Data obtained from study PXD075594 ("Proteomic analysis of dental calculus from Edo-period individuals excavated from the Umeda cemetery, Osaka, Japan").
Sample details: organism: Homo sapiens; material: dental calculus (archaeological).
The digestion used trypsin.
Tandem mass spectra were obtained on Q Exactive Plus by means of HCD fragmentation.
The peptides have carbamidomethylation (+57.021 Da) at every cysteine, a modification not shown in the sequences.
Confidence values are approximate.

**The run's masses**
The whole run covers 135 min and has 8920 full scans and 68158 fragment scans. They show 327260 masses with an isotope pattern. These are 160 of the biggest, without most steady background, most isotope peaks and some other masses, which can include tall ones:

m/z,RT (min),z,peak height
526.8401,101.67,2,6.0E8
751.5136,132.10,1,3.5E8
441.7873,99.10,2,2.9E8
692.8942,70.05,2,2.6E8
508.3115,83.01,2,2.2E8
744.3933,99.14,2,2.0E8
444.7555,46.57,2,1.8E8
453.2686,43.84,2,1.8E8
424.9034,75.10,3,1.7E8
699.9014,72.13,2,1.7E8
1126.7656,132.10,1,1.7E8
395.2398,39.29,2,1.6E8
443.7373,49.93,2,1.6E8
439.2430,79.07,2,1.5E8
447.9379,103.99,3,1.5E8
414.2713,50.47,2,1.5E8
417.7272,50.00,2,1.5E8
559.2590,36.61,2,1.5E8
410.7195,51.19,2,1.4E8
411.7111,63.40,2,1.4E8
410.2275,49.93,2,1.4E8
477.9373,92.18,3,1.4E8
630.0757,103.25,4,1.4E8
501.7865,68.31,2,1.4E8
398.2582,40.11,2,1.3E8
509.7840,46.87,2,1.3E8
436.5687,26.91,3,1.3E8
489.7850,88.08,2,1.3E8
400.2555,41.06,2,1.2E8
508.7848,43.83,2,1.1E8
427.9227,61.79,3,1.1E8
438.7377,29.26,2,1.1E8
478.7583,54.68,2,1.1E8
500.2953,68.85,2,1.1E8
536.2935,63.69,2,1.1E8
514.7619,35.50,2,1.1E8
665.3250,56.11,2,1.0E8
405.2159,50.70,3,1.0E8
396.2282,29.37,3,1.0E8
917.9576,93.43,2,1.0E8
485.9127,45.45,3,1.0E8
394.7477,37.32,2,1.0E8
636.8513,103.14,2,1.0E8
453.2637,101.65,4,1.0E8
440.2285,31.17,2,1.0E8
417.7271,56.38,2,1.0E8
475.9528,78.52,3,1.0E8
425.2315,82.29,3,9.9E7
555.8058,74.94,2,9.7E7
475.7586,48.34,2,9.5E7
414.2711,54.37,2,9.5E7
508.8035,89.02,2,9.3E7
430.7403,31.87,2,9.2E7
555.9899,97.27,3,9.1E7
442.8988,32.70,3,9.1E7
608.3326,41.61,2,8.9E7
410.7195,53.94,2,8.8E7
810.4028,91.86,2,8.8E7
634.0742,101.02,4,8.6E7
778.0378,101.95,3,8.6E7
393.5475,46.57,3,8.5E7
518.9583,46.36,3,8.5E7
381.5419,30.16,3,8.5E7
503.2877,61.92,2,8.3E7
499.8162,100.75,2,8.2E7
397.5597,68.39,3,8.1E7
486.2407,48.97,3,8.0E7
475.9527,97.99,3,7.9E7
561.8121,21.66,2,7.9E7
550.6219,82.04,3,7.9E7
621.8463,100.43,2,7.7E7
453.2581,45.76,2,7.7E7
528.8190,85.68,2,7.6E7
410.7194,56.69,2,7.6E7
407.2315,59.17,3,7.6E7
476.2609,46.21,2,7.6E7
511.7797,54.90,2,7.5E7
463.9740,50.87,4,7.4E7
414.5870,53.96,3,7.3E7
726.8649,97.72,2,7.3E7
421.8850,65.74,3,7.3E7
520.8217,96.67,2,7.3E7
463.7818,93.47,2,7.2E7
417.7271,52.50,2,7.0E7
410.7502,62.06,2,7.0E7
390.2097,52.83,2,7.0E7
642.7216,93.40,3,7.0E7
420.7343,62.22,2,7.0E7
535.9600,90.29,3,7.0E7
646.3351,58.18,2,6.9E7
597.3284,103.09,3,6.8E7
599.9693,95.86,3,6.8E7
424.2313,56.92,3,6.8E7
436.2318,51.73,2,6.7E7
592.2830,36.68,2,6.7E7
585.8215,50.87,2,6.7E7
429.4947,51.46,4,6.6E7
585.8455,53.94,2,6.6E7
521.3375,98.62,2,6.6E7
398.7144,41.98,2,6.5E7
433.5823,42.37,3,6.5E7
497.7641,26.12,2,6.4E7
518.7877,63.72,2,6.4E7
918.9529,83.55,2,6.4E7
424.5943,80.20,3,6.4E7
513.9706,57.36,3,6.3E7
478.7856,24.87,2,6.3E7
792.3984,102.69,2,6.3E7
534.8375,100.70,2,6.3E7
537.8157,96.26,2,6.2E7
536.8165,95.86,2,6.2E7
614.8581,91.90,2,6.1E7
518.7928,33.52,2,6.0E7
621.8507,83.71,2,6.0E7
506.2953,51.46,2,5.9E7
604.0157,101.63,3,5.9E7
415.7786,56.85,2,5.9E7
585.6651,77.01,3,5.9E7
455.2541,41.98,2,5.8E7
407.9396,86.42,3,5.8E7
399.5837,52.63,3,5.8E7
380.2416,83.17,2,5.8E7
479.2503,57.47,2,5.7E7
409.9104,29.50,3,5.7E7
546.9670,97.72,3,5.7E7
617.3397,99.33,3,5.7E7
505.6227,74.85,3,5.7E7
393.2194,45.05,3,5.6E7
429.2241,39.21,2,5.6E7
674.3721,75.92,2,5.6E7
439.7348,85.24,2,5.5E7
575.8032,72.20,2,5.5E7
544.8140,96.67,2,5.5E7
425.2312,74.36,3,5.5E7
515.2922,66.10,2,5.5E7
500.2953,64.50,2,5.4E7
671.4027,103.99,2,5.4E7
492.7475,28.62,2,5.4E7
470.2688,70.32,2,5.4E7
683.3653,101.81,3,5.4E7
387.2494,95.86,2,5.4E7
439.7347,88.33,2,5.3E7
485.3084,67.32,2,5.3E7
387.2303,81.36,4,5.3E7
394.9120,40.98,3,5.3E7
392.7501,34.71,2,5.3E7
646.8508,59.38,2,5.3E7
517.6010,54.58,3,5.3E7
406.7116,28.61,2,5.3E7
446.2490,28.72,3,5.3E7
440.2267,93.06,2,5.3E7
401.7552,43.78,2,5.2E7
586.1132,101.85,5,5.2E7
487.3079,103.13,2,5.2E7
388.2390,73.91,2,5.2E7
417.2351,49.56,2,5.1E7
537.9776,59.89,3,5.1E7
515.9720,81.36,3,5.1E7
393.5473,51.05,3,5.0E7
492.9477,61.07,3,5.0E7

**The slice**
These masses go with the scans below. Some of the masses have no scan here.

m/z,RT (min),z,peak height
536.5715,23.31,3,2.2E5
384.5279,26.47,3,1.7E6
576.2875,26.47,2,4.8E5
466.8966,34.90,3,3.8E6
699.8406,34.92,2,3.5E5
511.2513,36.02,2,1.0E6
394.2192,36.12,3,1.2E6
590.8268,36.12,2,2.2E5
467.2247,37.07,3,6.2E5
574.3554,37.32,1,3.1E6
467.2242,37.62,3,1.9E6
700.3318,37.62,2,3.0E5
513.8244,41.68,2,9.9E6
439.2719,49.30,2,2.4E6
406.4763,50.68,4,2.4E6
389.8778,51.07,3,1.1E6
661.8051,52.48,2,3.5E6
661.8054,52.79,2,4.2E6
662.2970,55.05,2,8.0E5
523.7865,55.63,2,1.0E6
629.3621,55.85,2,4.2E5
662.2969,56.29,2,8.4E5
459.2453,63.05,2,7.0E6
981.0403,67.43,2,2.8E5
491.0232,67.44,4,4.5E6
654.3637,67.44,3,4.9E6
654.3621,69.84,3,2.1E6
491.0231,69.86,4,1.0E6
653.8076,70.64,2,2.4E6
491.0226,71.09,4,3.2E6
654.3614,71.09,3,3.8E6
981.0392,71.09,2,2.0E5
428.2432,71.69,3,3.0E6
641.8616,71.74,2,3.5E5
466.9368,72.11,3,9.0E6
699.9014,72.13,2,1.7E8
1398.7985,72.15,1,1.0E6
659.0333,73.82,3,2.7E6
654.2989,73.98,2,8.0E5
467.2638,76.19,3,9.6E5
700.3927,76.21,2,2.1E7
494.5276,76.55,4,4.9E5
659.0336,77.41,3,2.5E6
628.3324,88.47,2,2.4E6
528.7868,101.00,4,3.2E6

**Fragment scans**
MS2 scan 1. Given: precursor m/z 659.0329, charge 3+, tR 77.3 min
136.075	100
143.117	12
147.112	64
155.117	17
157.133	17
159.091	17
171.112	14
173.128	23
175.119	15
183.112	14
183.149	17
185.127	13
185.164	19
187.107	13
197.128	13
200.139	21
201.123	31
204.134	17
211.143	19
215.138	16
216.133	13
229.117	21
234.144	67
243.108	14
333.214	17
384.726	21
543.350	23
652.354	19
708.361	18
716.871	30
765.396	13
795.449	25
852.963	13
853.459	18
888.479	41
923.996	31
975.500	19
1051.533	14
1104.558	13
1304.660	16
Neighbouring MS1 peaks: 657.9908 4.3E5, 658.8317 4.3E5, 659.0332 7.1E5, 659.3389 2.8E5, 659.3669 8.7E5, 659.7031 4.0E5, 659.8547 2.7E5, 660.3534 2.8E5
Fragment assignments: 136.075: Imm-Y, 234.144: y(2)+, 147.112: y(1)+, 888.479: y(8)+, 923.996: y(17)++, 716.871: b(13)++, 795.449: y(14)++, 543.350: y(5)+, 200.139: b(2)+, 652.354: b(12)++, 211.143: internal PL, 708.361: b(13)-NH3++, 853.459: y(15)++ iso1, 333.214: y(3)+, 183.149: internal PL-CO, 215.138: y(4)-NH3++, 1051.533: y(9)+, 183.112: b(2)-NH3+, 765.396: b(14)++, 216.133: y(2)-H2O+, 852.963: y(15)++, 187.107: internal VS
Rank 1: KAADGR[Methyl]VLVYTDEPLVSK - favoured; else KAADGRVLVYTD[Methyl]EPLVSK - outside chance; else KAAD[Methyl]GRVLVYTDEPLVSK - outside chance
The peaks do not settle the modification site.

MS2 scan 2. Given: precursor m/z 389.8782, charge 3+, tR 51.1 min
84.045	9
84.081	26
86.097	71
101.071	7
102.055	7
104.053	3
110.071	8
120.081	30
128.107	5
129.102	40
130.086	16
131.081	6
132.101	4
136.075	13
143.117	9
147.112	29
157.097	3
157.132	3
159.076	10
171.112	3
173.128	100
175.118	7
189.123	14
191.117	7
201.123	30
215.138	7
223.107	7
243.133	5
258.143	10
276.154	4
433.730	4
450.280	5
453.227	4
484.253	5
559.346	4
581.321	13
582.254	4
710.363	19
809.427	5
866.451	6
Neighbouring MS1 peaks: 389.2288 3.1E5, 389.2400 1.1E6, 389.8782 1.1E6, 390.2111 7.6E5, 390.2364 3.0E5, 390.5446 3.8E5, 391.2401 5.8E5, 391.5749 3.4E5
Fragment assignments: 173.128: a(2)+, 129.102: y(1)-H2O+, 201.123: b(2)+, 120.081: Imm-F, 147.112: y(1)+, 84.081: Imm-K-NH3, 710.363: y(5)+, 130.086: y(1)-NH3+, 581.321: y(4)+, 258.143: internal VTG, 159.076: internal TG, 84.045: Imm-E-H2O, 102.055: Imm-E, 866.451: y(7)+, 131.081: internal TG-CO, 450.280: y(3)+, 484.253: y(8)++, 809.427: y(6)+, 433.730: y(7)++, 157.097: internal GV, 104.053: Imm-M
Rank 1: TVTGVEMFRK - secure

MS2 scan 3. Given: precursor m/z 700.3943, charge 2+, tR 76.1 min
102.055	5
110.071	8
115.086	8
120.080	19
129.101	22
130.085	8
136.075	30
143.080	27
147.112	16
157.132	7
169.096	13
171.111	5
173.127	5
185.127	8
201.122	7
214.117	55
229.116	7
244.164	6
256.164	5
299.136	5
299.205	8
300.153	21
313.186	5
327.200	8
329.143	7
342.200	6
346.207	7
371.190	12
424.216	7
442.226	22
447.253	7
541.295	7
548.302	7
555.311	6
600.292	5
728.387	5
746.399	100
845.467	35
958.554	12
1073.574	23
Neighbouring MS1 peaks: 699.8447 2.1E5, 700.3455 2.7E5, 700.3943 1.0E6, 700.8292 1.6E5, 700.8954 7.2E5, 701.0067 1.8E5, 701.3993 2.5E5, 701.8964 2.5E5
Fragment assignments: 746.399: y(8)+, 214.117: b(3)+, 845.467: y(9)+, 143.080: b(2)+, 1073.574: y(11)+, 442.226: b(5)+, 129.101: y(1)-H2O+, 300.153: internal ALN[Deamidated], 147.112: y(1)+, 958.554: y(10)+, 371.190: internal AALN[Deamidated], 299.205: a(4)+, 115.086: a(2)+, 185.127: internal AL, 130.085: y(1)-NH3+, 327.200: b(4)+, 157.132: internal AL-CO, 447.253: y(5)+, 346.207: y(4)+, 229.116: internal LN[Deamidated], 201.122: y(2)-NH3+, 548.302: y(6)+, 424.216: b(5)-H2O+, 555.311: b(6)+, 342.200: internal LN[Deamidated]I, 256.164: internal AAL, 728.387: y(8)-H2O+
Rank 1: AAALN[Deamidated]IVPTTTGAAK - secure

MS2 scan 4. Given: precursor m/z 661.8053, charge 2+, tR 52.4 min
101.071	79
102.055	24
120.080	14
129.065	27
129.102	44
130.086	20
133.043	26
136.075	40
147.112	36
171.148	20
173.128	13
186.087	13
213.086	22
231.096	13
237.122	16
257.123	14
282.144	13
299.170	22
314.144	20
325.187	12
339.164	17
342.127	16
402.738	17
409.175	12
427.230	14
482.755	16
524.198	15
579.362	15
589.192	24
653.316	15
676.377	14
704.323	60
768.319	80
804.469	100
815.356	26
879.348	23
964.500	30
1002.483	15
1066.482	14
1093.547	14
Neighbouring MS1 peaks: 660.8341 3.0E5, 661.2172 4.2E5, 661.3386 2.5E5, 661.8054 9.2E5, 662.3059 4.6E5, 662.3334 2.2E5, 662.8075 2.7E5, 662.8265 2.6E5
Fragment assignments: 768.319: y(6)+, 101.071: a(2)+, 704.323: y(6)-CH4SO+, 129.102: y(1)-H2O+, 147.112: y(1)+, 129.065: b(2)+, 879.348: y(7)-NH3+, 299.170: internal QGL, 314.144: b(4)+, 130.086: y(1)-NH3+, 1002.483: y(9)-CH4SO+, 524.198: y(4)+, 120.080: Imm-F, 257.123: b(3)+, 427.230: b(5)+, 1066.482: y(9)+, 409.175: y(3)+
Rank 1: GAQGLQPFDM[Oxidation]DK - secure

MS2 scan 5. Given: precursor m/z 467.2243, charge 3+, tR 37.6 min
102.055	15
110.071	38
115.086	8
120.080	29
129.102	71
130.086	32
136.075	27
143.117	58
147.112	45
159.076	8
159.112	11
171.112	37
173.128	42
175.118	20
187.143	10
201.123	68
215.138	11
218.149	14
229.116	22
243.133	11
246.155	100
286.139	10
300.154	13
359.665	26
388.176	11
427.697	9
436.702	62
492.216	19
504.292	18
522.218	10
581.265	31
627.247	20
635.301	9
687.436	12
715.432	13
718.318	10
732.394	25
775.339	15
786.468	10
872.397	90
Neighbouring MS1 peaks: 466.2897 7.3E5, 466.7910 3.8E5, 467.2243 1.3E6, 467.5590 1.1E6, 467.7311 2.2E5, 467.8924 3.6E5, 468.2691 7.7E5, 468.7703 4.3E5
Fragment assignments: 246.155: y(2)+, 872.397: y(8)+, 201.123: internal DL-CO, 436.702: y(8)++, 143.117: a(2)+, 110.071: Imm-H, 171.112: b(2)+, 581.265: y(5)+, 136.075: Imm-Y, 359.665: y(6)++, 229.116: internal DL, 627.247: internal PGHGYN[Deamidated], 175.118: y(1)+, 492.216: y(9)-H2O++, 102.055: Imm-E, 775.339: y(7)+, 300.154: internal ADL, 215.138: internal LE-CO, 388.176: y(7)++, 243.133: internal LE, 286.139: b(3)+, 718.318: y(6)+
Rank 1: VADLEPGHGYN[Deamidated]AR - secure

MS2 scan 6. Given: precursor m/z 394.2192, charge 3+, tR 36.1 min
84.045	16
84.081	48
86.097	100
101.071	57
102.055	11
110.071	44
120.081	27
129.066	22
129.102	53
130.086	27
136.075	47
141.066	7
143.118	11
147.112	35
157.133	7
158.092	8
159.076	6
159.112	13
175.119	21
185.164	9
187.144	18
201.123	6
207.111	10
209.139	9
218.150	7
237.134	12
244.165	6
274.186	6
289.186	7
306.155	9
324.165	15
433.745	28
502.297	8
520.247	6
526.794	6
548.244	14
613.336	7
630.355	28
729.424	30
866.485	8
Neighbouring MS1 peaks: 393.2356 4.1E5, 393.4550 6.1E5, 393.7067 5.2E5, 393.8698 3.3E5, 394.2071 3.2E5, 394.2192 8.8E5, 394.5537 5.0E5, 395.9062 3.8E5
Fragment assignments: 101.071: a(2)+, 110.071: Imm-H, 729.424: y(6)+, 433.745: y(7)++, 630.355: y(5)+, 129.066: b(2)+, 175.119: y(1)+, 84.045: Imm-E-H2O, 324.165: internal SVH, 102.055: Imm-E, 306.155: internal SVH-H2O, 866.485: y(7)+, 158.092: y(1)-NH3+, 502.297: y(4)+, 613.336: y(5)-NH3+, 526.794: y(9)++, 274.186: y(2)+
Rank 1: GASVHVQEVVR - secure

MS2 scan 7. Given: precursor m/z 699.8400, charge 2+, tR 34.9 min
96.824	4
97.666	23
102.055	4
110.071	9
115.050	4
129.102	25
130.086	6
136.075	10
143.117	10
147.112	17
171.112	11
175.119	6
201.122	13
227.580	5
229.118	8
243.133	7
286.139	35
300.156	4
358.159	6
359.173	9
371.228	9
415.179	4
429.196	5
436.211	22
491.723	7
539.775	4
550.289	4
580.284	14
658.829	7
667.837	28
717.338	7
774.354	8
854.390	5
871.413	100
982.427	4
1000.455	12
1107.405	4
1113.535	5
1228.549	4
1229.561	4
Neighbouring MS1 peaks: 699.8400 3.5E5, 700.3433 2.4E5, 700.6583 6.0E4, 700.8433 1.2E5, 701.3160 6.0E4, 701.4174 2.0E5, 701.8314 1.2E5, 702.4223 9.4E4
Against scan 5, the neutral mass is about 0.99 Da lighter. Recurring here: that scan's b(2)+, b(3)+ and y(1)+. Shifted by that mass, divided by the ion's charge: that scan's y(5)+ to 580.284, y(6)+ to 717.338, y(6)++ to 359.173, y(7)+ to 774.354, y(8)+ to 871.413.
Fragment assignments: 871.413: y(8)+, 286.139: b(3)+, 436.211: y(8)++, 580.284: y(5)+, 201.122: internal DL-CO, 1000.455: y(9)+, 171.112: b(2)+, 143.117: a(2)+, 136.075: Imm-Y, 110.071: Imm-H, 359.173: y(6)++, 229.118: internal DL, 774.354: y(7)+, 243.133: internal LE, 717.338: y(6)+, 491.723: y(9)-H2O++, 358.159: internal DLE, 175.119: y(1)+, 429.196: internal ADLE, 854.390: y(8)-NH3+, 1113.535: y(10)+, 300.156: internal ADL, 102.055: Imm-E
Rank 1: VADLEPGHGYNAR - secure

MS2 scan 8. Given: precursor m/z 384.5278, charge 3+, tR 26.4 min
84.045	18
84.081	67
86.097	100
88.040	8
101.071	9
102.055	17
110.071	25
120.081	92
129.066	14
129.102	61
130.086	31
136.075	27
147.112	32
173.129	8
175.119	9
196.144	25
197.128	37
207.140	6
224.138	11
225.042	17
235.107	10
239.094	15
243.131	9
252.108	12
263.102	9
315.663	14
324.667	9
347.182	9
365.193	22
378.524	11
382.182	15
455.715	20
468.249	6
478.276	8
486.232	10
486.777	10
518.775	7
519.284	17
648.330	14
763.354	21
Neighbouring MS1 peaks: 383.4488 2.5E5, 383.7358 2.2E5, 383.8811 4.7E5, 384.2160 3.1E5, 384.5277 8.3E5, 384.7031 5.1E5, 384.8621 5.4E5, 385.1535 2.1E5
Fragment assignments: 86.097: Imm-L/I, 120.081: Imm-F, 84.081: Imm-K-NH3, 129.102: y(1)-H2O+, 147.112: y(1)+, 130.086: y(1)-NH3+, 763.354: y(6)+, 455.715: y(7)++, 84.045: Imm-E-H2O, 519.284: y(4)+, 102.055: Imm-E, 382.182: y(6)++, 315.663: y(5)-H2O++, 648.330: y(5)+, 224.138: b(2)-H2O+, 378.524: prec-H2O+++, 486.232: b(4)-H2O+, 235.107: internal FD-CO, 263.102: internal FD, 101.071: a(1)+, 324.667: y(5)++, 88.040: Imm-D
Rank 1: QIFDEERSK - secure

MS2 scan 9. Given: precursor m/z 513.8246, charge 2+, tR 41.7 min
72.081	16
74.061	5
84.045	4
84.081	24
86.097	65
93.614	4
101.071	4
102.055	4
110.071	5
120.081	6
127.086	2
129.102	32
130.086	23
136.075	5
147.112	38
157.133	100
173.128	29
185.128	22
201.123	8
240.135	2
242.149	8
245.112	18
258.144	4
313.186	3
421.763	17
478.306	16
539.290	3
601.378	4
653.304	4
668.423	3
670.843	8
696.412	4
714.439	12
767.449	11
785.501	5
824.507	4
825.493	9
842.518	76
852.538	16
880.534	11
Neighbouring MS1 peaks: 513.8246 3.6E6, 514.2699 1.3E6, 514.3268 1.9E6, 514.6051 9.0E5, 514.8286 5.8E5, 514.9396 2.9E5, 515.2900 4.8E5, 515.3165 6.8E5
Fragment assignments: 157.133: a(2)+, 842.518: y(9)+, 86.097: Imm-L/I, 147.112: y(1)+, 129.102: y(1)-H2O+, 84.081: Imm-K-NH3, 130.086: y(1)-NH3+, 185.128: b(2)+, 421.763: y(9)++, 852.538: a(10)+, 478.306: y(10)++, 880.534: b(10)+, 767.449: b(9)+, 825.493: y(9)-NH3+, 242.149: b(3)+, 785.501: y(8)+, 601.378: y(6)+, 313.186: b(4)+
Rank 1: AIGALRAGGIK - secure

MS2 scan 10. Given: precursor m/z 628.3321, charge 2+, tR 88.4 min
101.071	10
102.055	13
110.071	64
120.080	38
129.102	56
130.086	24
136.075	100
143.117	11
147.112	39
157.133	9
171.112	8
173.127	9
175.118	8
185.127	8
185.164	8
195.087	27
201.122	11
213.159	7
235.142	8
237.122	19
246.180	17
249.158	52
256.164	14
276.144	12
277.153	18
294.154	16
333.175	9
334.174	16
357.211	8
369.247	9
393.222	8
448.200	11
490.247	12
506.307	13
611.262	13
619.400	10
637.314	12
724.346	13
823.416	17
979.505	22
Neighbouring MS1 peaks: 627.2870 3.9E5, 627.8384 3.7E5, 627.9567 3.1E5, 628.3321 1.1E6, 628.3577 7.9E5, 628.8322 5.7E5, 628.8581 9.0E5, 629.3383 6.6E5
Fragment assignments: 136.075: Imm-Y, 129.102: y(1)-H2O+, 249.158: a(2)+, 147.112: y(1)+, 130.086: y(1)-NH3+, 979.505: y(9)+, 277.153: b(2)+, 823.416: y(7)+, 334.174: b(3)+, 256.164: internal GVV, 724.346: y(6)+, 611.262: y(5)+, 143.117: internal LG-CO, 448.200: y(4)+, 333.175: y(3)+, 369.247: internal LGVV, 185.164: internal VL-CO, 171.112: internal LG, 213.159: internal VL
Rank 1: YLGVVLYDADK - secure

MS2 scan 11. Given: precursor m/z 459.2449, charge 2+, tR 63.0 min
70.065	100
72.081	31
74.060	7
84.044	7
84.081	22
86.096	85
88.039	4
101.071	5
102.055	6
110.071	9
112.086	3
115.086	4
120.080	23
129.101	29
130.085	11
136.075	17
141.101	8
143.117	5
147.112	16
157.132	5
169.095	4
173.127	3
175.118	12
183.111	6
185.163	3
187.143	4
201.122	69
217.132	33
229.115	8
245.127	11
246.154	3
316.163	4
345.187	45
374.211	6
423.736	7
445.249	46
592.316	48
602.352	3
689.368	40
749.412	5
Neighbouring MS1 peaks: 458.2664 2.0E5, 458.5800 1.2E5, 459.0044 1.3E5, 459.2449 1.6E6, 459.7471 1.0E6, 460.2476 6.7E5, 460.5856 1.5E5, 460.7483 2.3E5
Fragment assignments: 70.065: Imm-P, 86.096: Imm-L/I, 201.122: a(2)+, 592.316: y(5)+, 445.249: y(4)+, 345.187: y(6)++, 689.368: y(6)+, 217.132: internal PF-CO, 120.080: Imm-F, 175.118: y(1)+, 245.127: internal PF, 229.115: b(2)+, 84.044: Imm-Q-NH3, 374.211: y(3)+, 101.071: Imm-Q, 88.039: a(1)+, 316.163: internal PFA, 112.086: Imm-R-NH3, 246.154: y(2)+
Rank 1: DLPFAQAR - probable

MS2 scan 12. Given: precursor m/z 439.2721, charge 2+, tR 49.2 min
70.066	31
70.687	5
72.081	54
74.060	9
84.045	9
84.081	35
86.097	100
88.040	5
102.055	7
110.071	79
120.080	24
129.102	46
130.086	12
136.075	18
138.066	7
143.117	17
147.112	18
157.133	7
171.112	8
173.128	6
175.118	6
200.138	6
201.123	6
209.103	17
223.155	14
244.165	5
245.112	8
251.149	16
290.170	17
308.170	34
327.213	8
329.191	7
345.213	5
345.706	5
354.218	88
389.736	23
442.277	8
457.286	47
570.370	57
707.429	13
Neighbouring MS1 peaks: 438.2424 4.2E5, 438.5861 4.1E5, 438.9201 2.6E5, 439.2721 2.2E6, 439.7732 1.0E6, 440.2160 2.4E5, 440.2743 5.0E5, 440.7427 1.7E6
Fragment assignments: 86.097: Imm-L/I, 354.218: y(6)++, 110.071: Imm-H, 570.370: y(5)+, 72.081: Imm-V, 457.286: y(4)+, 129.102: y(1)-H2O+, 84.081: Imm-K-NH3, 308.170: b(3)+, 70.066: Imm-P, 389.736: y(7)++, 147.112: y(1)+, 209.103: internal AH, 143.117: a(2)+, 251.149: internal HL, 223.155: internal HL-CO, 707.429: y(6)+, 130.086: y(1)-NH3+, 327.213: internal LGR, 171.112: b(2)+, 244.165: y(2)+, 345.706: y(6)-NH3++
Rank 1: VAHLGRPK - secure

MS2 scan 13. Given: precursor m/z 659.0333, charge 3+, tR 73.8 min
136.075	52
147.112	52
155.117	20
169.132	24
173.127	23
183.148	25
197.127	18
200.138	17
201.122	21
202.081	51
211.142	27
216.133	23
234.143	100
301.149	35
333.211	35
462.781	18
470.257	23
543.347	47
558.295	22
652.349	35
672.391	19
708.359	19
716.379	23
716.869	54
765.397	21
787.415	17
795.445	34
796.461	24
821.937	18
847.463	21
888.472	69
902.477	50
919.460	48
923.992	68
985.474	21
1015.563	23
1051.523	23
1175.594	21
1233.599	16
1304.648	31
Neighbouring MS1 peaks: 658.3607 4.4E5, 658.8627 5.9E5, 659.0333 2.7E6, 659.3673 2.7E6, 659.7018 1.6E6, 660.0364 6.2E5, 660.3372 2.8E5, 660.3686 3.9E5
Fragment assignments: 234.143: y(2)+, 923.992: y(17)++, 716.869: b(13)++, 136.075: Imm-Y, 147.112: y(1)+, 543.347: y(5)+, 333.211: y(3)+, 652.349: b(12)++, 795.445: y(14)++, 211.142: internal PL, 183.148: internal PL-CO, 1051.523: y(9)+, 216.133: y(2)-H2O+, 765.397: b(14)++, 672.391: y(6)+, 708.359: b(13)-NH3++, 462.781: b(9)++, 821.937: b(15)++, 787.415: y(7)+, 200.138: b(2)+
Rank 1: KAADGR[Methyl]VLVYTDEPLVSK - favoured; else KAAD[Methyl]GRVLVYTDEPLVSK - outside chance
The peaks do not settle the modification site.

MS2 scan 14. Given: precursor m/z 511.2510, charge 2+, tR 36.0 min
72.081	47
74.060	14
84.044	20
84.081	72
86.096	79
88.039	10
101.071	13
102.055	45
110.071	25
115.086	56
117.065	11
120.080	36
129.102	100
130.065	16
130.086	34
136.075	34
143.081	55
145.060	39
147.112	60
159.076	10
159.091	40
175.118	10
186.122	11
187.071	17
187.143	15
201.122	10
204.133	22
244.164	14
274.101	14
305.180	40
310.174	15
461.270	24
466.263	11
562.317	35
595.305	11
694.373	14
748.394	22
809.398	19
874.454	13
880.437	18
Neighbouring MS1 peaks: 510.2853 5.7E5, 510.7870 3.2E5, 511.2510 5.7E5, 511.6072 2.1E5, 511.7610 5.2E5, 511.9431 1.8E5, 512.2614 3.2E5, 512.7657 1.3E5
Fragment assignments: 129.102: y(1)-H2O+, 84.081: Imm-K-NH3, 147.112: y(1)+, 72.081: Imm-V, 102.055: Imm-E, 305.180: y(3)+, 159.091: Imm-W, 145.060: b(2)+, 562.317: y(6)+, 130.086: y(1)-NH3+, 461.270: y(5)+, 748.394: y(7)+, 204.133: y(2)+, 84.044: Imm-E-H2O, 274.101: b(3)+, 74.060: Imm-T, 117.065: a(2)+, 186.122: y(2)-H2O+
Rank 1: SGEWTGVTGK - secure

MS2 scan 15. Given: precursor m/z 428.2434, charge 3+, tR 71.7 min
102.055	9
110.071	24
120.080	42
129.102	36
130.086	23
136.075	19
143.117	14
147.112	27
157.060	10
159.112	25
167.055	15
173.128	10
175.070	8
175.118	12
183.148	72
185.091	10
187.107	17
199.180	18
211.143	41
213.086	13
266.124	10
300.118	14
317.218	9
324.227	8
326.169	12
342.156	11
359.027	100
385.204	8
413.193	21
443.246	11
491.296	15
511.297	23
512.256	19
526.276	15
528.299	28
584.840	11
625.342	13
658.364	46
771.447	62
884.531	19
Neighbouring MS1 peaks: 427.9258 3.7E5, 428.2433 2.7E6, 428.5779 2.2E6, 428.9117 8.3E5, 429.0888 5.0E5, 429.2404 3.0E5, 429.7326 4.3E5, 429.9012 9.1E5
Fragment assignments: 771.447: y(7)+, 658.364: y(6)+, 120.080: Imm-F, 129.102: y(1)-H2O+, 147.112: y(1)+, 159.112: y(3)++, 110.071: Imm-H, 511.297: y(5)+, 130.086: y(1)-NH3+, 413.193: internal FGHA, 884.531: y(8)+, 187.107: b(2)+, 491.296: y(9)++, 300.118: internal SDP, 326.169: internal DPI, 342.156: internal FGH, 266.124: internal GHA, 317.218: y(3)+, 324.227: internal PII
Rank 1: VSDPIIFGHAVK - secure

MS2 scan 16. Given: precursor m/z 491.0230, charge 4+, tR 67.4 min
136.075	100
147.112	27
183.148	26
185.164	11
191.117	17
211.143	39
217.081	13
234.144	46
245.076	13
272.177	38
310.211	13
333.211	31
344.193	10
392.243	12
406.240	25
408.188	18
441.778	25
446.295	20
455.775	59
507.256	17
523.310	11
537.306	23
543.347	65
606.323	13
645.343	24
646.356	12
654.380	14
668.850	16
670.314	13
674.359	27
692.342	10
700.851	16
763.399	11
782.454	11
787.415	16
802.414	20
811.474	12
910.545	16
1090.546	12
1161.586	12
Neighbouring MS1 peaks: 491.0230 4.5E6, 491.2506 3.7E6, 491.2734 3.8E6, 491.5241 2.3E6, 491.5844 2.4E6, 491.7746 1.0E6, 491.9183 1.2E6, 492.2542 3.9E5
Fragment assignments: 136.075: Imm-Y, 543.347: y(5)+, 455.775: b(9)++, 234.144: y(2)+, 211.143: internal PL, 272.177: y(5)++, 333.211: y(3)+, 147.112: y(1)+, 183.148: internal PL-CO, 406.240: b(8)++, 645.343: b(12)++, 537.306: b(10)++, 446.295: y(4)+, 787.415: y(7)+, 910.545: b(9)+, 654.380: y(6)-H2O+, 310.211: internal PLV, 217.081: internal TD, 245.076: internal DE, 811.474: b(8)+
Rank 1: KAADGRVLVYTDEPLVSK - secure

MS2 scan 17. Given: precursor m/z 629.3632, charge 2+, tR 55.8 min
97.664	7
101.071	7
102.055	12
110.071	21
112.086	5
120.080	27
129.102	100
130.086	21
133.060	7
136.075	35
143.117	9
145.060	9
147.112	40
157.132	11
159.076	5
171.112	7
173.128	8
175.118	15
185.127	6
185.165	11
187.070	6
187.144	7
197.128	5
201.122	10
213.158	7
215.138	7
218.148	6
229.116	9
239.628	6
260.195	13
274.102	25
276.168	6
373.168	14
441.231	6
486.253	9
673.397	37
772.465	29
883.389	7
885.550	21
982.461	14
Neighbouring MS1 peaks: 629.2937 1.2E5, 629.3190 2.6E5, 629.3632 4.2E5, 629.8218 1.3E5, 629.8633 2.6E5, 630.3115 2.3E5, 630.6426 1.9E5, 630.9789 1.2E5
Fragment assignments: 673.397: y(6)+, 772.465: y(7)+, 274.102: b(3)+, 885.550: y(8)+, 175.118: y(1)+, 373.168: b(4)+, 102.055: Imm-E, 486.253: b(5)+, 145.060: b(2)+, 112.086: Imm-R-NH3
Rank 1: SGEVLVGE[Methyl]VAKR - favoured; else SGEVLVGEVAK[Methyl]R - outside chance
The peaks do not settle the modification site.

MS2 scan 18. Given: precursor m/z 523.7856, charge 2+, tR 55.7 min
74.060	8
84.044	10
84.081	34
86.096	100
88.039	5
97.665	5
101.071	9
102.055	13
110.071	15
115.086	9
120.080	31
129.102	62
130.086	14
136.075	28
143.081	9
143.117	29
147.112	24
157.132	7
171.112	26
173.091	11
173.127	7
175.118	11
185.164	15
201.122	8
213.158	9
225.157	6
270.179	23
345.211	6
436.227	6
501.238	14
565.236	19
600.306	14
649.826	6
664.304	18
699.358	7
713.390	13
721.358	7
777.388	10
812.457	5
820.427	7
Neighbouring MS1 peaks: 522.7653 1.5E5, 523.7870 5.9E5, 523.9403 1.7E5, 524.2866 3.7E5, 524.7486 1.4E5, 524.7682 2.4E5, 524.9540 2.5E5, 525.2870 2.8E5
Fragment assignments: 86.096: Imm-L/I, 143.117: a(2)+, 171.112: b(2)+, 270.179: b(3)+, 565.236: y(5)+, 664.304: y(6)+, 501.238: y(5)-CH4SO+, 600.306: y(6)-CH4SO+, 713.390: y(7)-CH4SO+, 102.055: Imm-E, 175.118: y(1)+, 84.044: Imm-E-H2O, 777.388: y(7)+, 812.457: y(8)-CH4SO+
Rank 1: GIVLVGM[Oxidation]GER - secure

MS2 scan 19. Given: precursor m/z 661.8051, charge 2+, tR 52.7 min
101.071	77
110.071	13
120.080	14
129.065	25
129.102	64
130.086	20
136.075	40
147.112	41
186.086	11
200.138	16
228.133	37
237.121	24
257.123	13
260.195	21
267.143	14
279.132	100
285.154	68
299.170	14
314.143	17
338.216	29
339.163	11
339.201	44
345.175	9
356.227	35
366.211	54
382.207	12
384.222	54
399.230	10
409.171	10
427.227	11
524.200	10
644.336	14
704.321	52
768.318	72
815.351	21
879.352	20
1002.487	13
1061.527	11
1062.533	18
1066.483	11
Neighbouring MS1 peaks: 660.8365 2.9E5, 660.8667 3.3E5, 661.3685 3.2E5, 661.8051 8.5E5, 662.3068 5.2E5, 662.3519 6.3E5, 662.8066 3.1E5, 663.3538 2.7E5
Same precursor as scan 4 and at about the same time. Recurring here: that scan's b(3)+, b(4)+, b(5)+, y(1)+, y(3)+, y(4)+, y(6)+ and y(9)+.
Fragment assignments: 101.071: a(2)+, 768.318: y(6)+, 129.102: y(1)-H2O+, 704.321: y(6)-CH4SO+, 339.201: internal LQP, 147.112: y(1)+, 129.065: b(2)+, 879.352: y(7)-NH3+, 130.086: y(1)-NH3+, 314.143: b(4)+, 120.080: Imm-F, 299.170: internal QGL, 257.123: b(3)+, 1002.487: y(9)-CH4SO+, 1066.483: y(9)+, 427.227: b(5)+, 399.230: a(5)+, 409.171: y(3)+, 524.200: y(4)+, 345.175: y(3)-CH4SO+
Rank 1: GAQGLQPFDM[Oxidation]DK - secure

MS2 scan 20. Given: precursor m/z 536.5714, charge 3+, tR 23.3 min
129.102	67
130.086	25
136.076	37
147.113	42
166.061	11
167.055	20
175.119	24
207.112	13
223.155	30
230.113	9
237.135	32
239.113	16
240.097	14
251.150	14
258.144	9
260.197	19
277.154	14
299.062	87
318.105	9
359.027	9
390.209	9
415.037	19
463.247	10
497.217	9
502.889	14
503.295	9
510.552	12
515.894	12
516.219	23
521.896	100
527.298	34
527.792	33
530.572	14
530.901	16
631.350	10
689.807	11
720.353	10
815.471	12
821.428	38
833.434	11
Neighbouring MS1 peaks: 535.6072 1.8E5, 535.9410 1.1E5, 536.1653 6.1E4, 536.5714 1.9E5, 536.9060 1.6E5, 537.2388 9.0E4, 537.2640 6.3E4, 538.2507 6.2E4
Fragment assignments: no ion series assigned
Rank 1: none found

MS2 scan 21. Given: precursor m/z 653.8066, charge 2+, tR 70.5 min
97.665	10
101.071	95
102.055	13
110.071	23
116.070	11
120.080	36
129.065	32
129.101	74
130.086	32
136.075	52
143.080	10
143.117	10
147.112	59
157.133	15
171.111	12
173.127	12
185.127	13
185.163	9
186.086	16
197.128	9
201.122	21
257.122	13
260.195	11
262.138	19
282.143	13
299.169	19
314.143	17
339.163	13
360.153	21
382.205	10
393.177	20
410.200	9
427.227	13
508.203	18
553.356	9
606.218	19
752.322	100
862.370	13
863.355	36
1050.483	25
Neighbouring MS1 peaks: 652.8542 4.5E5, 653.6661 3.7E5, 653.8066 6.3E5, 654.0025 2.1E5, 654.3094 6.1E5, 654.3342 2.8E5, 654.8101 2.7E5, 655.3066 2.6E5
Against scan 19, this peptide measures about 16.00 Da lighter. The peaks in common include scan 19's b(2)+, b(3)+, b(4)+, b(5)+ and y(1)+. Moved by the same mass: scan 19's y(3)+ to 393.177, y(4)+ to 508.203, y(6)+ to 752.322, y(9)+ to 1050.483.
Fragment assignments: 752.322: y(6)+, 101.071: a(2)+, 129.101: y(1)-H2O+, 147.112: y(1)+, 120.080: Imm-F, 863.355: y(7)-NH3+, 130.086: y(1)-NH3+, 129.065: b(2)+, 1050.483: y(9)+, 360.153: internal PFD, 393.177: y(3)+, 299.169: internal QGL, 606.218: internal PFDMD, 262.138: y(2)+, 508.203: y(4)+, 314.143: b(4)+, 186.086: internal QG, 862.370: y(7)-H2O+, 427.227: b(5)+, 257.122: b(3)+, 171.111: internal GL, 143.117: internal GL-CO, 410.200: b(5)-NH3+
Rank 1: GAQGLQPFDMDK - secure

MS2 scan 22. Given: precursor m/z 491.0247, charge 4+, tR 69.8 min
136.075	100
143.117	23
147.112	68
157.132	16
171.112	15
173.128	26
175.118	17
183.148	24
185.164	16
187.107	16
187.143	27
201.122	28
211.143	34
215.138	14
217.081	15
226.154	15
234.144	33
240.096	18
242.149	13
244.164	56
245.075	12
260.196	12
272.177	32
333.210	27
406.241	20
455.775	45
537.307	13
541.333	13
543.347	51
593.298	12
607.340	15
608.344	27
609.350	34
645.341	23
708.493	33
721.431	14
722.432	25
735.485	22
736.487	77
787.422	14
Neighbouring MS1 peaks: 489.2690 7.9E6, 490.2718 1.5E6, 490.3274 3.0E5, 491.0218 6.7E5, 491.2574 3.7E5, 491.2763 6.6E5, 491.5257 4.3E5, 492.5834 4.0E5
The same precursor as scan 16, but 2 min later. Recurring here: that scan's b(10)++, b(12)++, y(1)+, y(2)+, y(3)+, y(5)+, y(5)++ and y(7)+.
Fragment assignments: 136.075: Imm-Y, 147.112: y(1)+, 543.347: y(5)+, 455.775: b(9)++, 211.143: internal PL, 234.144: y(2)+, 272.177: y(5)++, 333.210: y(3)+, 183.148: internal PL-CO, 645.341: b(12)++, 406.241: b(8)++, 187.107: internal VS, 217.081: internal TD, 215.138: y(4)-NH3++, 787.422: y(7)+, 537.307: b(10)++, 245.075: internal DE
Rank 1: KAADGRVLVYTDEPLVSK - secure

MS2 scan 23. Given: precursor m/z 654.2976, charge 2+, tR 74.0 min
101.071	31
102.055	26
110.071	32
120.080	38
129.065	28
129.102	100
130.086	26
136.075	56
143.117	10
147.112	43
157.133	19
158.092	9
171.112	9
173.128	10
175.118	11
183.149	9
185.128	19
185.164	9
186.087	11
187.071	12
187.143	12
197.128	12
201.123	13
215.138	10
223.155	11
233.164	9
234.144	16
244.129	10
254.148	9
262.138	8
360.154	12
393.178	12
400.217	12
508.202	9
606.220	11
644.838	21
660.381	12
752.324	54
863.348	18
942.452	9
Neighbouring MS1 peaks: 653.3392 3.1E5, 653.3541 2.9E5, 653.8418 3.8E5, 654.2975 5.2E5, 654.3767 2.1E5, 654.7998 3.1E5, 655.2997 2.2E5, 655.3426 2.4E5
Compared with scan 21, this peptide measures about 0.98 Da heavier. Shared peaks include that scan's b(2)+, y(1)+, y(2)+, y(3)+, y(4)+ and y(6)+.
Fragment assignments: 129.102: y(1)-H2O+, 752.324: y(6)+, 147.112: y(1)+, 120.080: Imm-F, 101.071: a(2)+, 129.065: b(2)+, 130.086: y(1)-NH3+, 863.348: y(7)-NH3+, 393.178: y(3)+, 360.154: internal PFD, 606.220: internal PFDMD, 244.129: y(2)-H2O+, 508.202: y(4)+, 262.138: y(2)+
Rank 1: GAQ[Deamidated]GLQPFDMDK - favoured; else GAQGLQ[Deamidated]PFDMDK - outside chance
The peaks do not settle the modification site.

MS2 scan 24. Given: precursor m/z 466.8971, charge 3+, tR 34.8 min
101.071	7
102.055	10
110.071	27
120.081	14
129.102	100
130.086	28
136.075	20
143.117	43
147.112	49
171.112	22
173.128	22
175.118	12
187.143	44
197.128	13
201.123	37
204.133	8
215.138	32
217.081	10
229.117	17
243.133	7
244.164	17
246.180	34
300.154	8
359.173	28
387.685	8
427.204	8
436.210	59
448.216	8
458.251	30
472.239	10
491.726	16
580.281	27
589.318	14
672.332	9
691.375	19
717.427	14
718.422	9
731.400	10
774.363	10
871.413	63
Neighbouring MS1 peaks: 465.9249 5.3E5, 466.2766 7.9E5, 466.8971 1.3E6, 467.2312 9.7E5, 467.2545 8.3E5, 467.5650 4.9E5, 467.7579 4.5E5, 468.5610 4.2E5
The same neutral mass as scan 7, at another charge and at about the same time. The peaks in common include that scan's b(2)+, y(1)+, y(5)+, y(6)++, y(7)+, y(8)+ and y(8)++.
Fragment assignments: 871.413: y(8)+, 436.210: y(8)++, 143.117: a(2)+, 359.173: y(6)++, 580.281: y(5)+, 110.071: Imm-H, 171.112: b(2)+, 136.075: Imm-Y, 491.726: y(9)-H2O++, 175.118: y(1)+, 774.363: y(7)+, 102.055: Imm-E, 300.154: internal ADL, 387.685: y(7)++
Rank 1: VADLEPGHGYNAR - secure

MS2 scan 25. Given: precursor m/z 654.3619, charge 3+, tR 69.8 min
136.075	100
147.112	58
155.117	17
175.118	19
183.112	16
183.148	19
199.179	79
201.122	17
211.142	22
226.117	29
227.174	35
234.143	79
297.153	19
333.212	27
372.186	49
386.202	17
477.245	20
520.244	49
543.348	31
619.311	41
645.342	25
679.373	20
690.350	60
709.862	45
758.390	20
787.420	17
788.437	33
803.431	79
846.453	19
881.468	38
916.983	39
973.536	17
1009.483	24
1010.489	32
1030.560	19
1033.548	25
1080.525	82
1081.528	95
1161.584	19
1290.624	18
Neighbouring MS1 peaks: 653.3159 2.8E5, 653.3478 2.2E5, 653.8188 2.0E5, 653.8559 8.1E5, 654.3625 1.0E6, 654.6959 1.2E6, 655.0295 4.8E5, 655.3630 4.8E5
Same neutral mass as scan 16, in a different charge state, but 2 min later. Recurring here: that scan's b(12)++, y(1)+, y(2)+, y(3)+, y(5)+ and y(7)+.
Fragment assignments: 136.075: Imm-Y, 234.143: y(2)+, 147.112: y(1)+, 709.862: b(13)++, 916.983: y(17)++, 881.468: y(16)++, 788.437: y(14)++, 543.348: y(5)+, 333.212: y(3)+, 645.342: b(12)++, 758.390: b(14)++, 386.202: b(4)+, 787.420: y(7)+, 183.112: b(2)-NH3+
Rank 1: KAADGRVLVYTDEPLVSK - secure

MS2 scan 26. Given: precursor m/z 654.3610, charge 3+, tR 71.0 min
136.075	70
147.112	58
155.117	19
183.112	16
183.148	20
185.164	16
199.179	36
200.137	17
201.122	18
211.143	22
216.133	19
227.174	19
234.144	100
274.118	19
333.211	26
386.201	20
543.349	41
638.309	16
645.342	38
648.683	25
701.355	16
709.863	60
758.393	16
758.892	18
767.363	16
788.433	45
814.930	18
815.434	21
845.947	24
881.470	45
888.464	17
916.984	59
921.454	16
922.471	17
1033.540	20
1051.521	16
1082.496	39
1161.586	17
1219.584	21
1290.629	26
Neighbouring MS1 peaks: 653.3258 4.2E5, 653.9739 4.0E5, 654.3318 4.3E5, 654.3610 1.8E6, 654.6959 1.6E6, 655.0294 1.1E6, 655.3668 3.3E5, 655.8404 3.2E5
The same neutral mass as scan 16, at another charge, but 4 min later. The peaks in common include scan 16's b(12)++, y(1)+, y(2)+, y(3)+ and y(5)+.
Fragment assignments: 234.144: y(2)+, 136.075: Imm-Y, 709.863: b(13)++, 916.984: y(17)++, 147.112: y(1)+, 788.433: y(14)++, 881.470: y(16)++, 543.349: y(5)+, 645.342: b(12)++, 333.211: y(3)+, 648.683: prec-NH3+++, 845.947: y(15)++, 211.143: internal PL, 815.434: b(15)++ iso1, 183.148: internal PL-CO, 386.201: b(4)+, 216.133: y(2)-H2O+, 758.892: b(14)++ iso1, 814.930: b(15)++, 888.464: y(8)+, 200.137: b(2)+, 183.112: b(2)-NH3+, 1051.521: y(9)+, 758.393: b(14)++, 701.355: b(13)-NH3++
Rank 1: KAADGRVLVYTDEPLVSK - secure

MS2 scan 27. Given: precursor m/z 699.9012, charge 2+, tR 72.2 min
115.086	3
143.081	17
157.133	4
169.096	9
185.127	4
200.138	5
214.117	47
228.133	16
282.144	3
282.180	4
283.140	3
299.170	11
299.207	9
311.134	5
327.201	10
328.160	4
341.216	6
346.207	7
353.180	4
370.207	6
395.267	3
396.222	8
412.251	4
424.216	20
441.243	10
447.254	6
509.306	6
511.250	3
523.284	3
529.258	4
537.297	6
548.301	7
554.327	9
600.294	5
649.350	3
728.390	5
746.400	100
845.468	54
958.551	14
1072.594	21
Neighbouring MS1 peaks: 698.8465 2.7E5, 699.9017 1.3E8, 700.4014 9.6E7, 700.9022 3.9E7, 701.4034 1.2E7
Compared with scan 3, the neutral mass is about 0.99 Da lighter. Recurring here: scan 3's b(3)+, b(4)+, y(4)+, y(5)+, y(6)+, y(8)+, y(9)+ and y(10)+. Shifted by that mass: that scan's b(5)+ to 441.243, b(6)+ to 554.327, y(11)+ to 1072.594.
Fragment assignments: 746.400: y(8)+, 845.468: y(9)+, 214.117: b(3)+, 1072.594: y(11)+, 424.216: b(5)-NH3+, 143.081: b(2)+, 228.133: internal LN, 958.551: y(10)+, 299.170: internal ALN, 327.201: b(4)+, 441.243: b(5)+, 554.327: b(6)+, 299.207: a(4)+, 346.207: y(4)+, 548.301: y(6)+, 447.254: y(5)+, 537.297: b(6)-NH3+, 341.216: internal LNI, 370.207: internal AALN, 728.390: y(8)-H2O+, 200.138: y(2)-H2O+, 529.258: internal PTTTGA, 412.251: internal ALNI, 157.133: internal AL-CO, 185.127: internal AL, 649.350: y(7)+, 115.086: a(2)+
Rank 1: AAALNIVPTTTGAAK - secure

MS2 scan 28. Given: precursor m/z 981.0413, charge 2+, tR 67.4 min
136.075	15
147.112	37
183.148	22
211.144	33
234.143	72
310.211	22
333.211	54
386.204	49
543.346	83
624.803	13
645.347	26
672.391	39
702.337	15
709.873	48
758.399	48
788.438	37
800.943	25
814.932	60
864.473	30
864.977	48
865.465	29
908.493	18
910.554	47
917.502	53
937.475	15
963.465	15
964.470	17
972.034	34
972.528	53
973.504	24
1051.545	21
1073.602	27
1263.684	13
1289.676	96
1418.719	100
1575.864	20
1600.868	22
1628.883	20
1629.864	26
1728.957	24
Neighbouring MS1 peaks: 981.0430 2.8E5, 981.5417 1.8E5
Same neutral mass as scan 22, at another charge, but 2 min earlier. Shared peaks include that scan's b(12)++, y(1)+, y(2)+, y(3)+ and y(5)+.
Fragment assignments: 1418.719: b(13)+, 1289.676: b(12)+, 543.346: y(5)+, 234.143: y(2)+, 814.932: b(15)++, 333.211: y(3)+, 972.528: prec-NH3++, 386.204: b(4)+, 758.399: b(14)++, 864.977: b(16)++ iso1, 709.873: b(13)++, 910.554: b(9)+, 672.391: y(6)+, 788.438: y(14)++, 147.112: y(1)+, 972.034: prec-H2O++, 211.144: internal PL, 864.473: b(16)++, 1073.602: b(10)+, 645.347: b(12)++, 1600.868: a(15)+, 310.211: internal PLV, 183.148: internal PL-CO, 1051.545: y(9)+, 1628.883: b(15)+, 1575.864: y(14)+, 908.493: y(17)-NH3++, 136.075: Imm-Y, 1263.684: y(11)+
Rank 1: KAADGRVLVYTDEPLVSK - secure

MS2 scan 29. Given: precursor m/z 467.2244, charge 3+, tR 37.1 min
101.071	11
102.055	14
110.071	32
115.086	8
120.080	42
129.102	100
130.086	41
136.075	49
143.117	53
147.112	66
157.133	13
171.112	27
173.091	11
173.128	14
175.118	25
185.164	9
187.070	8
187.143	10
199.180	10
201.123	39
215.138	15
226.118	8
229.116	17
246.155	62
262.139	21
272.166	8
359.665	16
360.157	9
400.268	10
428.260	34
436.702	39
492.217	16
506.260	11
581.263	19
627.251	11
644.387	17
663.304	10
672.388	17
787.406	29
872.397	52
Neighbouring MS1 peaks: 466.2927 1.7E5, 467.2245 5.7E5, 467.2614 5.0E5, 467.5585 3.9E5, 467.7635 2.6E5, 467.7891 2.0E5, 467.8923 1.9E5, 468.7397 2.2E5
The same precursor as scan 5. The peaks in common include that scan's b(2)+, y(1)+, y(2)+, y(5)+, y(6)++, y(8)+ and y(8)++.
Fragment assignments: 246.155: y(2)+, 143.117: a(2)+, 872.397: y(8)+, 136.075: Imm-Y, 436.702: y(8)++, 110.071: Imm-H, 171.112: b(2)+, 175.118: y(1)+, 581.263: y(5)+, 492.217: y(9)-H2O++, 359.665: y(6)++, 102.055: Imm-E, 627.251: internal PGHGYN[Deamidated]
Rank 1: VADLEPGHGYN[Deamidated]AR - secure

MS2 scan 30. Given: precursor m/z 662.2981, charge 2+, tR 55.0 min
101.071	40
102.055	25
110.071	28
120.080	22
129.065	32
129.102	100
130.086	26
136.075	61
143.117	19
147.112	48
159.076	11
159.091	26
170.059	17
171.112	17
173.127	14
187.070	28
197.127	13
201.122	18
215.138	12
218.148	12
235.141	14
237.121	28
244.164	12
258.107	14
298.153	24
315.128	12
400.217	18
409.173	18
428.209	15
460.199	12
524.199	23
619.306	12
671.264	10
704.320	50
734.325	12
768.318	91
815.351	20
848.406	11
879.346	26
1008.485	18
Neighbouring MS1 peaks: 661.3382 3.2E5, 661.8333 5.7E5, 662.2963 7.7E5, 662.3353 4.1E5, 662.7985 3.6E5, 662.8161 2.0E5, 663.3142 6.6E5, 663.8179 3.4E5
Compared with scan 4, the neutral mass is about 0.99 Da heavier. The peaks in common include that scan's b(2)+, y(1)+, y(3)+, y(4)+ and y(6)+. Moved by the same mass: scan 4's b(3)+ to 258.107, b(4)+ to 315.128, b(5)+ to 428.209.
Fragment assignments: 129.102: y(1)-H2O+, 768.318: y(6)+, 704.320: y(6)-CH4SO+, 147.112: y(1)+, 101.071: a(2)+, 129.065: b(2)+, 879.346: y(7)-NH3+, 130.086: y(1)-NH3+, 524.199: y(4)+, 120.080: Imm-F, 400.217: a(5)+, 409.173: y(3)+, 428.209: b(5)+, 258.107: b(3)+, 315.128: b(4)+, 460.199: y(4)-CH4SO+, 671.264: y(5)+
Rank 1: GAQ[Deamidated]GLQPFDM[Oxidation]DK - secure

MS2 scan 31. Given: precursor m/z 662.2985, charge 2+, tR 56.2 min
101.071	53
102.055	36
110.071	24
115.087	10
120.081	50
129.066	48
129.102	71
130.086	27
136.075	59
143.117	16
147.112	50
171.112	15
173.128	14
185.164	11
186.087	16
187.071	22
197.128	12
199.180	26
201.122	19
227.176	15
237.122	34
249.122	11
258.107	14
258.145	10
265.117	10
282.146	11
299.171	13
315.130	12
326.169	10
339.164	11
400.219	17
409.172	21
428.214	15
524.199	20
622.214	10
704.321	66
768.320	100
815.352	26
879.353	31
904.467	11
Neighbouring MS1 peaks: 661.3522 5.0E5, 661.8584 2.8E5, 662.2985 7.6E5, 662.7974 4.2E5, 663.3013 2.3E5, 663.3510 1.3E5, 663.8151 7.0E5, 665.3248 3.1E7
The same precursor as scan 30. Recurring here: that scan's b(2)+, b(3)+, b(4)+, b(5)+, y(1)+, y(3)+, y(4)+ and y(6)+.
Fragment assignments: 768.320: y(6)+, 129.102: y(1)-H2O+, 704.321: y(6)-CH4SO+, 101.071: a(2)+, 147.112: y(1)+, 120.081: Imm-F, 129.066: b(2)+, 879.353: y(7)-NH3+, 130.086: y(1)-NH3+, 187.071: internal Q[Deamidated]G, 409.172: y(3)+, 524.199: y(4)+, 400.219: a(5)+, 143.117: internal GL-CO, 171.112: internal GL, 428.214: b(5)+, 258.107: b(3)+, 299.171: internal GLQ, 315.130: b(4)+, 622.214: internal PFDM[Oxidation]D
Rank 1: GAQ[Deamidated]GLQPFDM[Oxidation]DK - secure

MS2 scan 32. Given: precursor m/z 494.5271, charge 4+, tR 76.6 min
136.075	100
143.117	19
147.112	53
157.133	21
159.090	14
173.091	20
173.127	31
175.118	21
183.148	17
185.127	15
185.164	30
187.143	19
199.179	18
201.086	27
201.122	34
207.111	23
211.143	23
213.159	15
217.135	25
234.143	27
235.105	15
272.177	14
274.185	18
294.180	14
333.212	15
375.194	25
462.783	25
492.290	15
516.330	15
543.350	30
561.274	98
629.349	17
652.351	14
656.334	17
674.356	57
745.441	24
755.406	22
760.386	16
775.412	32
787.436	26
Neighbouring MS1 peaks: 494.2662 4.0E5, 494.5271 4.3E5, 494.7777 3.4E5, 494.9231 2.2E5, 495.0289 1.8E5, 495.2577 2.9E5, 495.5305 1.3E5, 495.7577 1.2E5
Fragment assignments: 136.075: Imm-Y, 147.112: y(1)+, 543.350: y(5)+, 234.143: y(2)+, 462.783: b(9)++, 333.212: y(3)+, 652.351: b(12)++, 272.177: y(5)++
Rank 1: KAAD[Methyl]GRVLVYTDEPLVSK - outside chance; else KAADGR[Methyl]VLVYTDEPLVSK - outside chance; else K[Methyl]AADGRVLVYTDEPLVSK - outside chance
The peaks do not settle the modification site.

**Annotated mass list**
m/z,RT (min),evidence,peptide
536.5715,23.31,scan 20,unknown
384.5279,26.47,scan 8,QIFDEERSK
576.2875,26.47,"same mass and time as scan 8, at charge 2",QIFDEERSK
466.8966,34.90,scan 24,VADLEPGHGYNAR
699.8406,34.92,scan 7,VADLEPGHGYNAR
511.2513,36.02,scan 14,SGEWTGVTGK
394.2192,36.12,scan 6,GASVHVQEVVR
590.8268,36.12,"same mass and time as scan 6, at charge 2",GASVHVQEVVR
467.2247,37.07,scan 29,VADLEPGHGYN[Deamidated]AR
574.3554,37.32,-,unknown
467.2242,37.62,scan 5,VADLEPGHGYN[Deamidated]AR
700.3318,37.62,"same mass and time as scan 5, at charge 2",VADLEPGHGYN[Deamidated]AR
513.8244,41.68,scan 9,AIGALRAGGIK
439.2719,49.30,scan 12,VAHLGRPK
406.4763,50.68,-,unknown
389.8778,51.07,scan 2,TVTGVEMFRK
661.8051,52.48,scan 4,GAQGLQPFDM[Oxidation]DK
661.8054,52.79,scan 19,GAQGLQPFDM[Oxidation]DK
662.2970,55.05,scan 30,GAQ[Deamidated]GLQPFDM[Oxidation]DK
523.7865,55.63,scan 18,GIVLVGM[Oxidation]GER
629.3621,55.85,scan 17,SGEVLVGE[Methyl]VAKR (site uncertain)
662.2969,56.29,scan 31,GAQ[Deamidated]GLQPFDM[Oxidation]DK
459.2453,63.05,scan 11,DLPFAQAR
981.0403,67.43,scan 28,KAADGRVLVYTDEPLVSK
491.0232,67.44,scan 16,KAADGRVLVYTDEPLVSK
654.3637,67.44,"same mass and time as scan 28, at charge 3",KAADGRVLVYTDEPLVSK
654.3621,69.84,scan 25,KAADGRVLVYTDEPLVSK
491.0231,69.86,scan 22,KAADGRVLVYTDEPLVSK
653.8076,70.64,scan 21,GAQGLQPFDMDK
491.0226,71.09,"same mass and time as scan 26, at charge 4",KAADGRVLVYTDEPLVSK
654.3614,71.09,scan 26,KAADGRVLVYTDEPLVSK
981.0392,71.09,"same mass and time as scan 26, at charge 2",KAADGRVLVYTDEPLVSK
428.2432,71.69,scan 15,VSDPIIFGHAVK
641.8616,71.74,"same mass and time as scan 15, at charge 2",VSDPIIFGHAVK
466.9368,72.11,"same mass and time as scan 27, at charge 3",AAALNIVPTTTGAAK
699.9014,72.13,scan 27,AAALNIVPTTTGAAK
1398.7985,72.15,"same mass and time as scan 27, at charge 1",AAALNIVPTTTGAAK
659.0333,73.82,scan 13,KAADGR[Methyl]VLVYTDEPLVSK (uncertain)
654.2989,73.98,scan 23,GAQ[Deamidated]GLQPFDMDK (site uncertain)
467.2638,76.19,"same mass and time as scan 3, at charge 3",AAALN[Deamidated]IVPTTTGAAK
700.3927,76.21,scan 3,AAALN[Deamidated]IVPTTTGAAK
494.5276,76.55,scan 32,KAAD[Methyl]GRVLVYTDEPLVSK (only a guess)
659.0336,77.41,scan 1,KAADGR[Methyl]VLVYTDEPLVSK (site uncertain)
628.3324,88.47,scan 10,YLGVVLYDADK
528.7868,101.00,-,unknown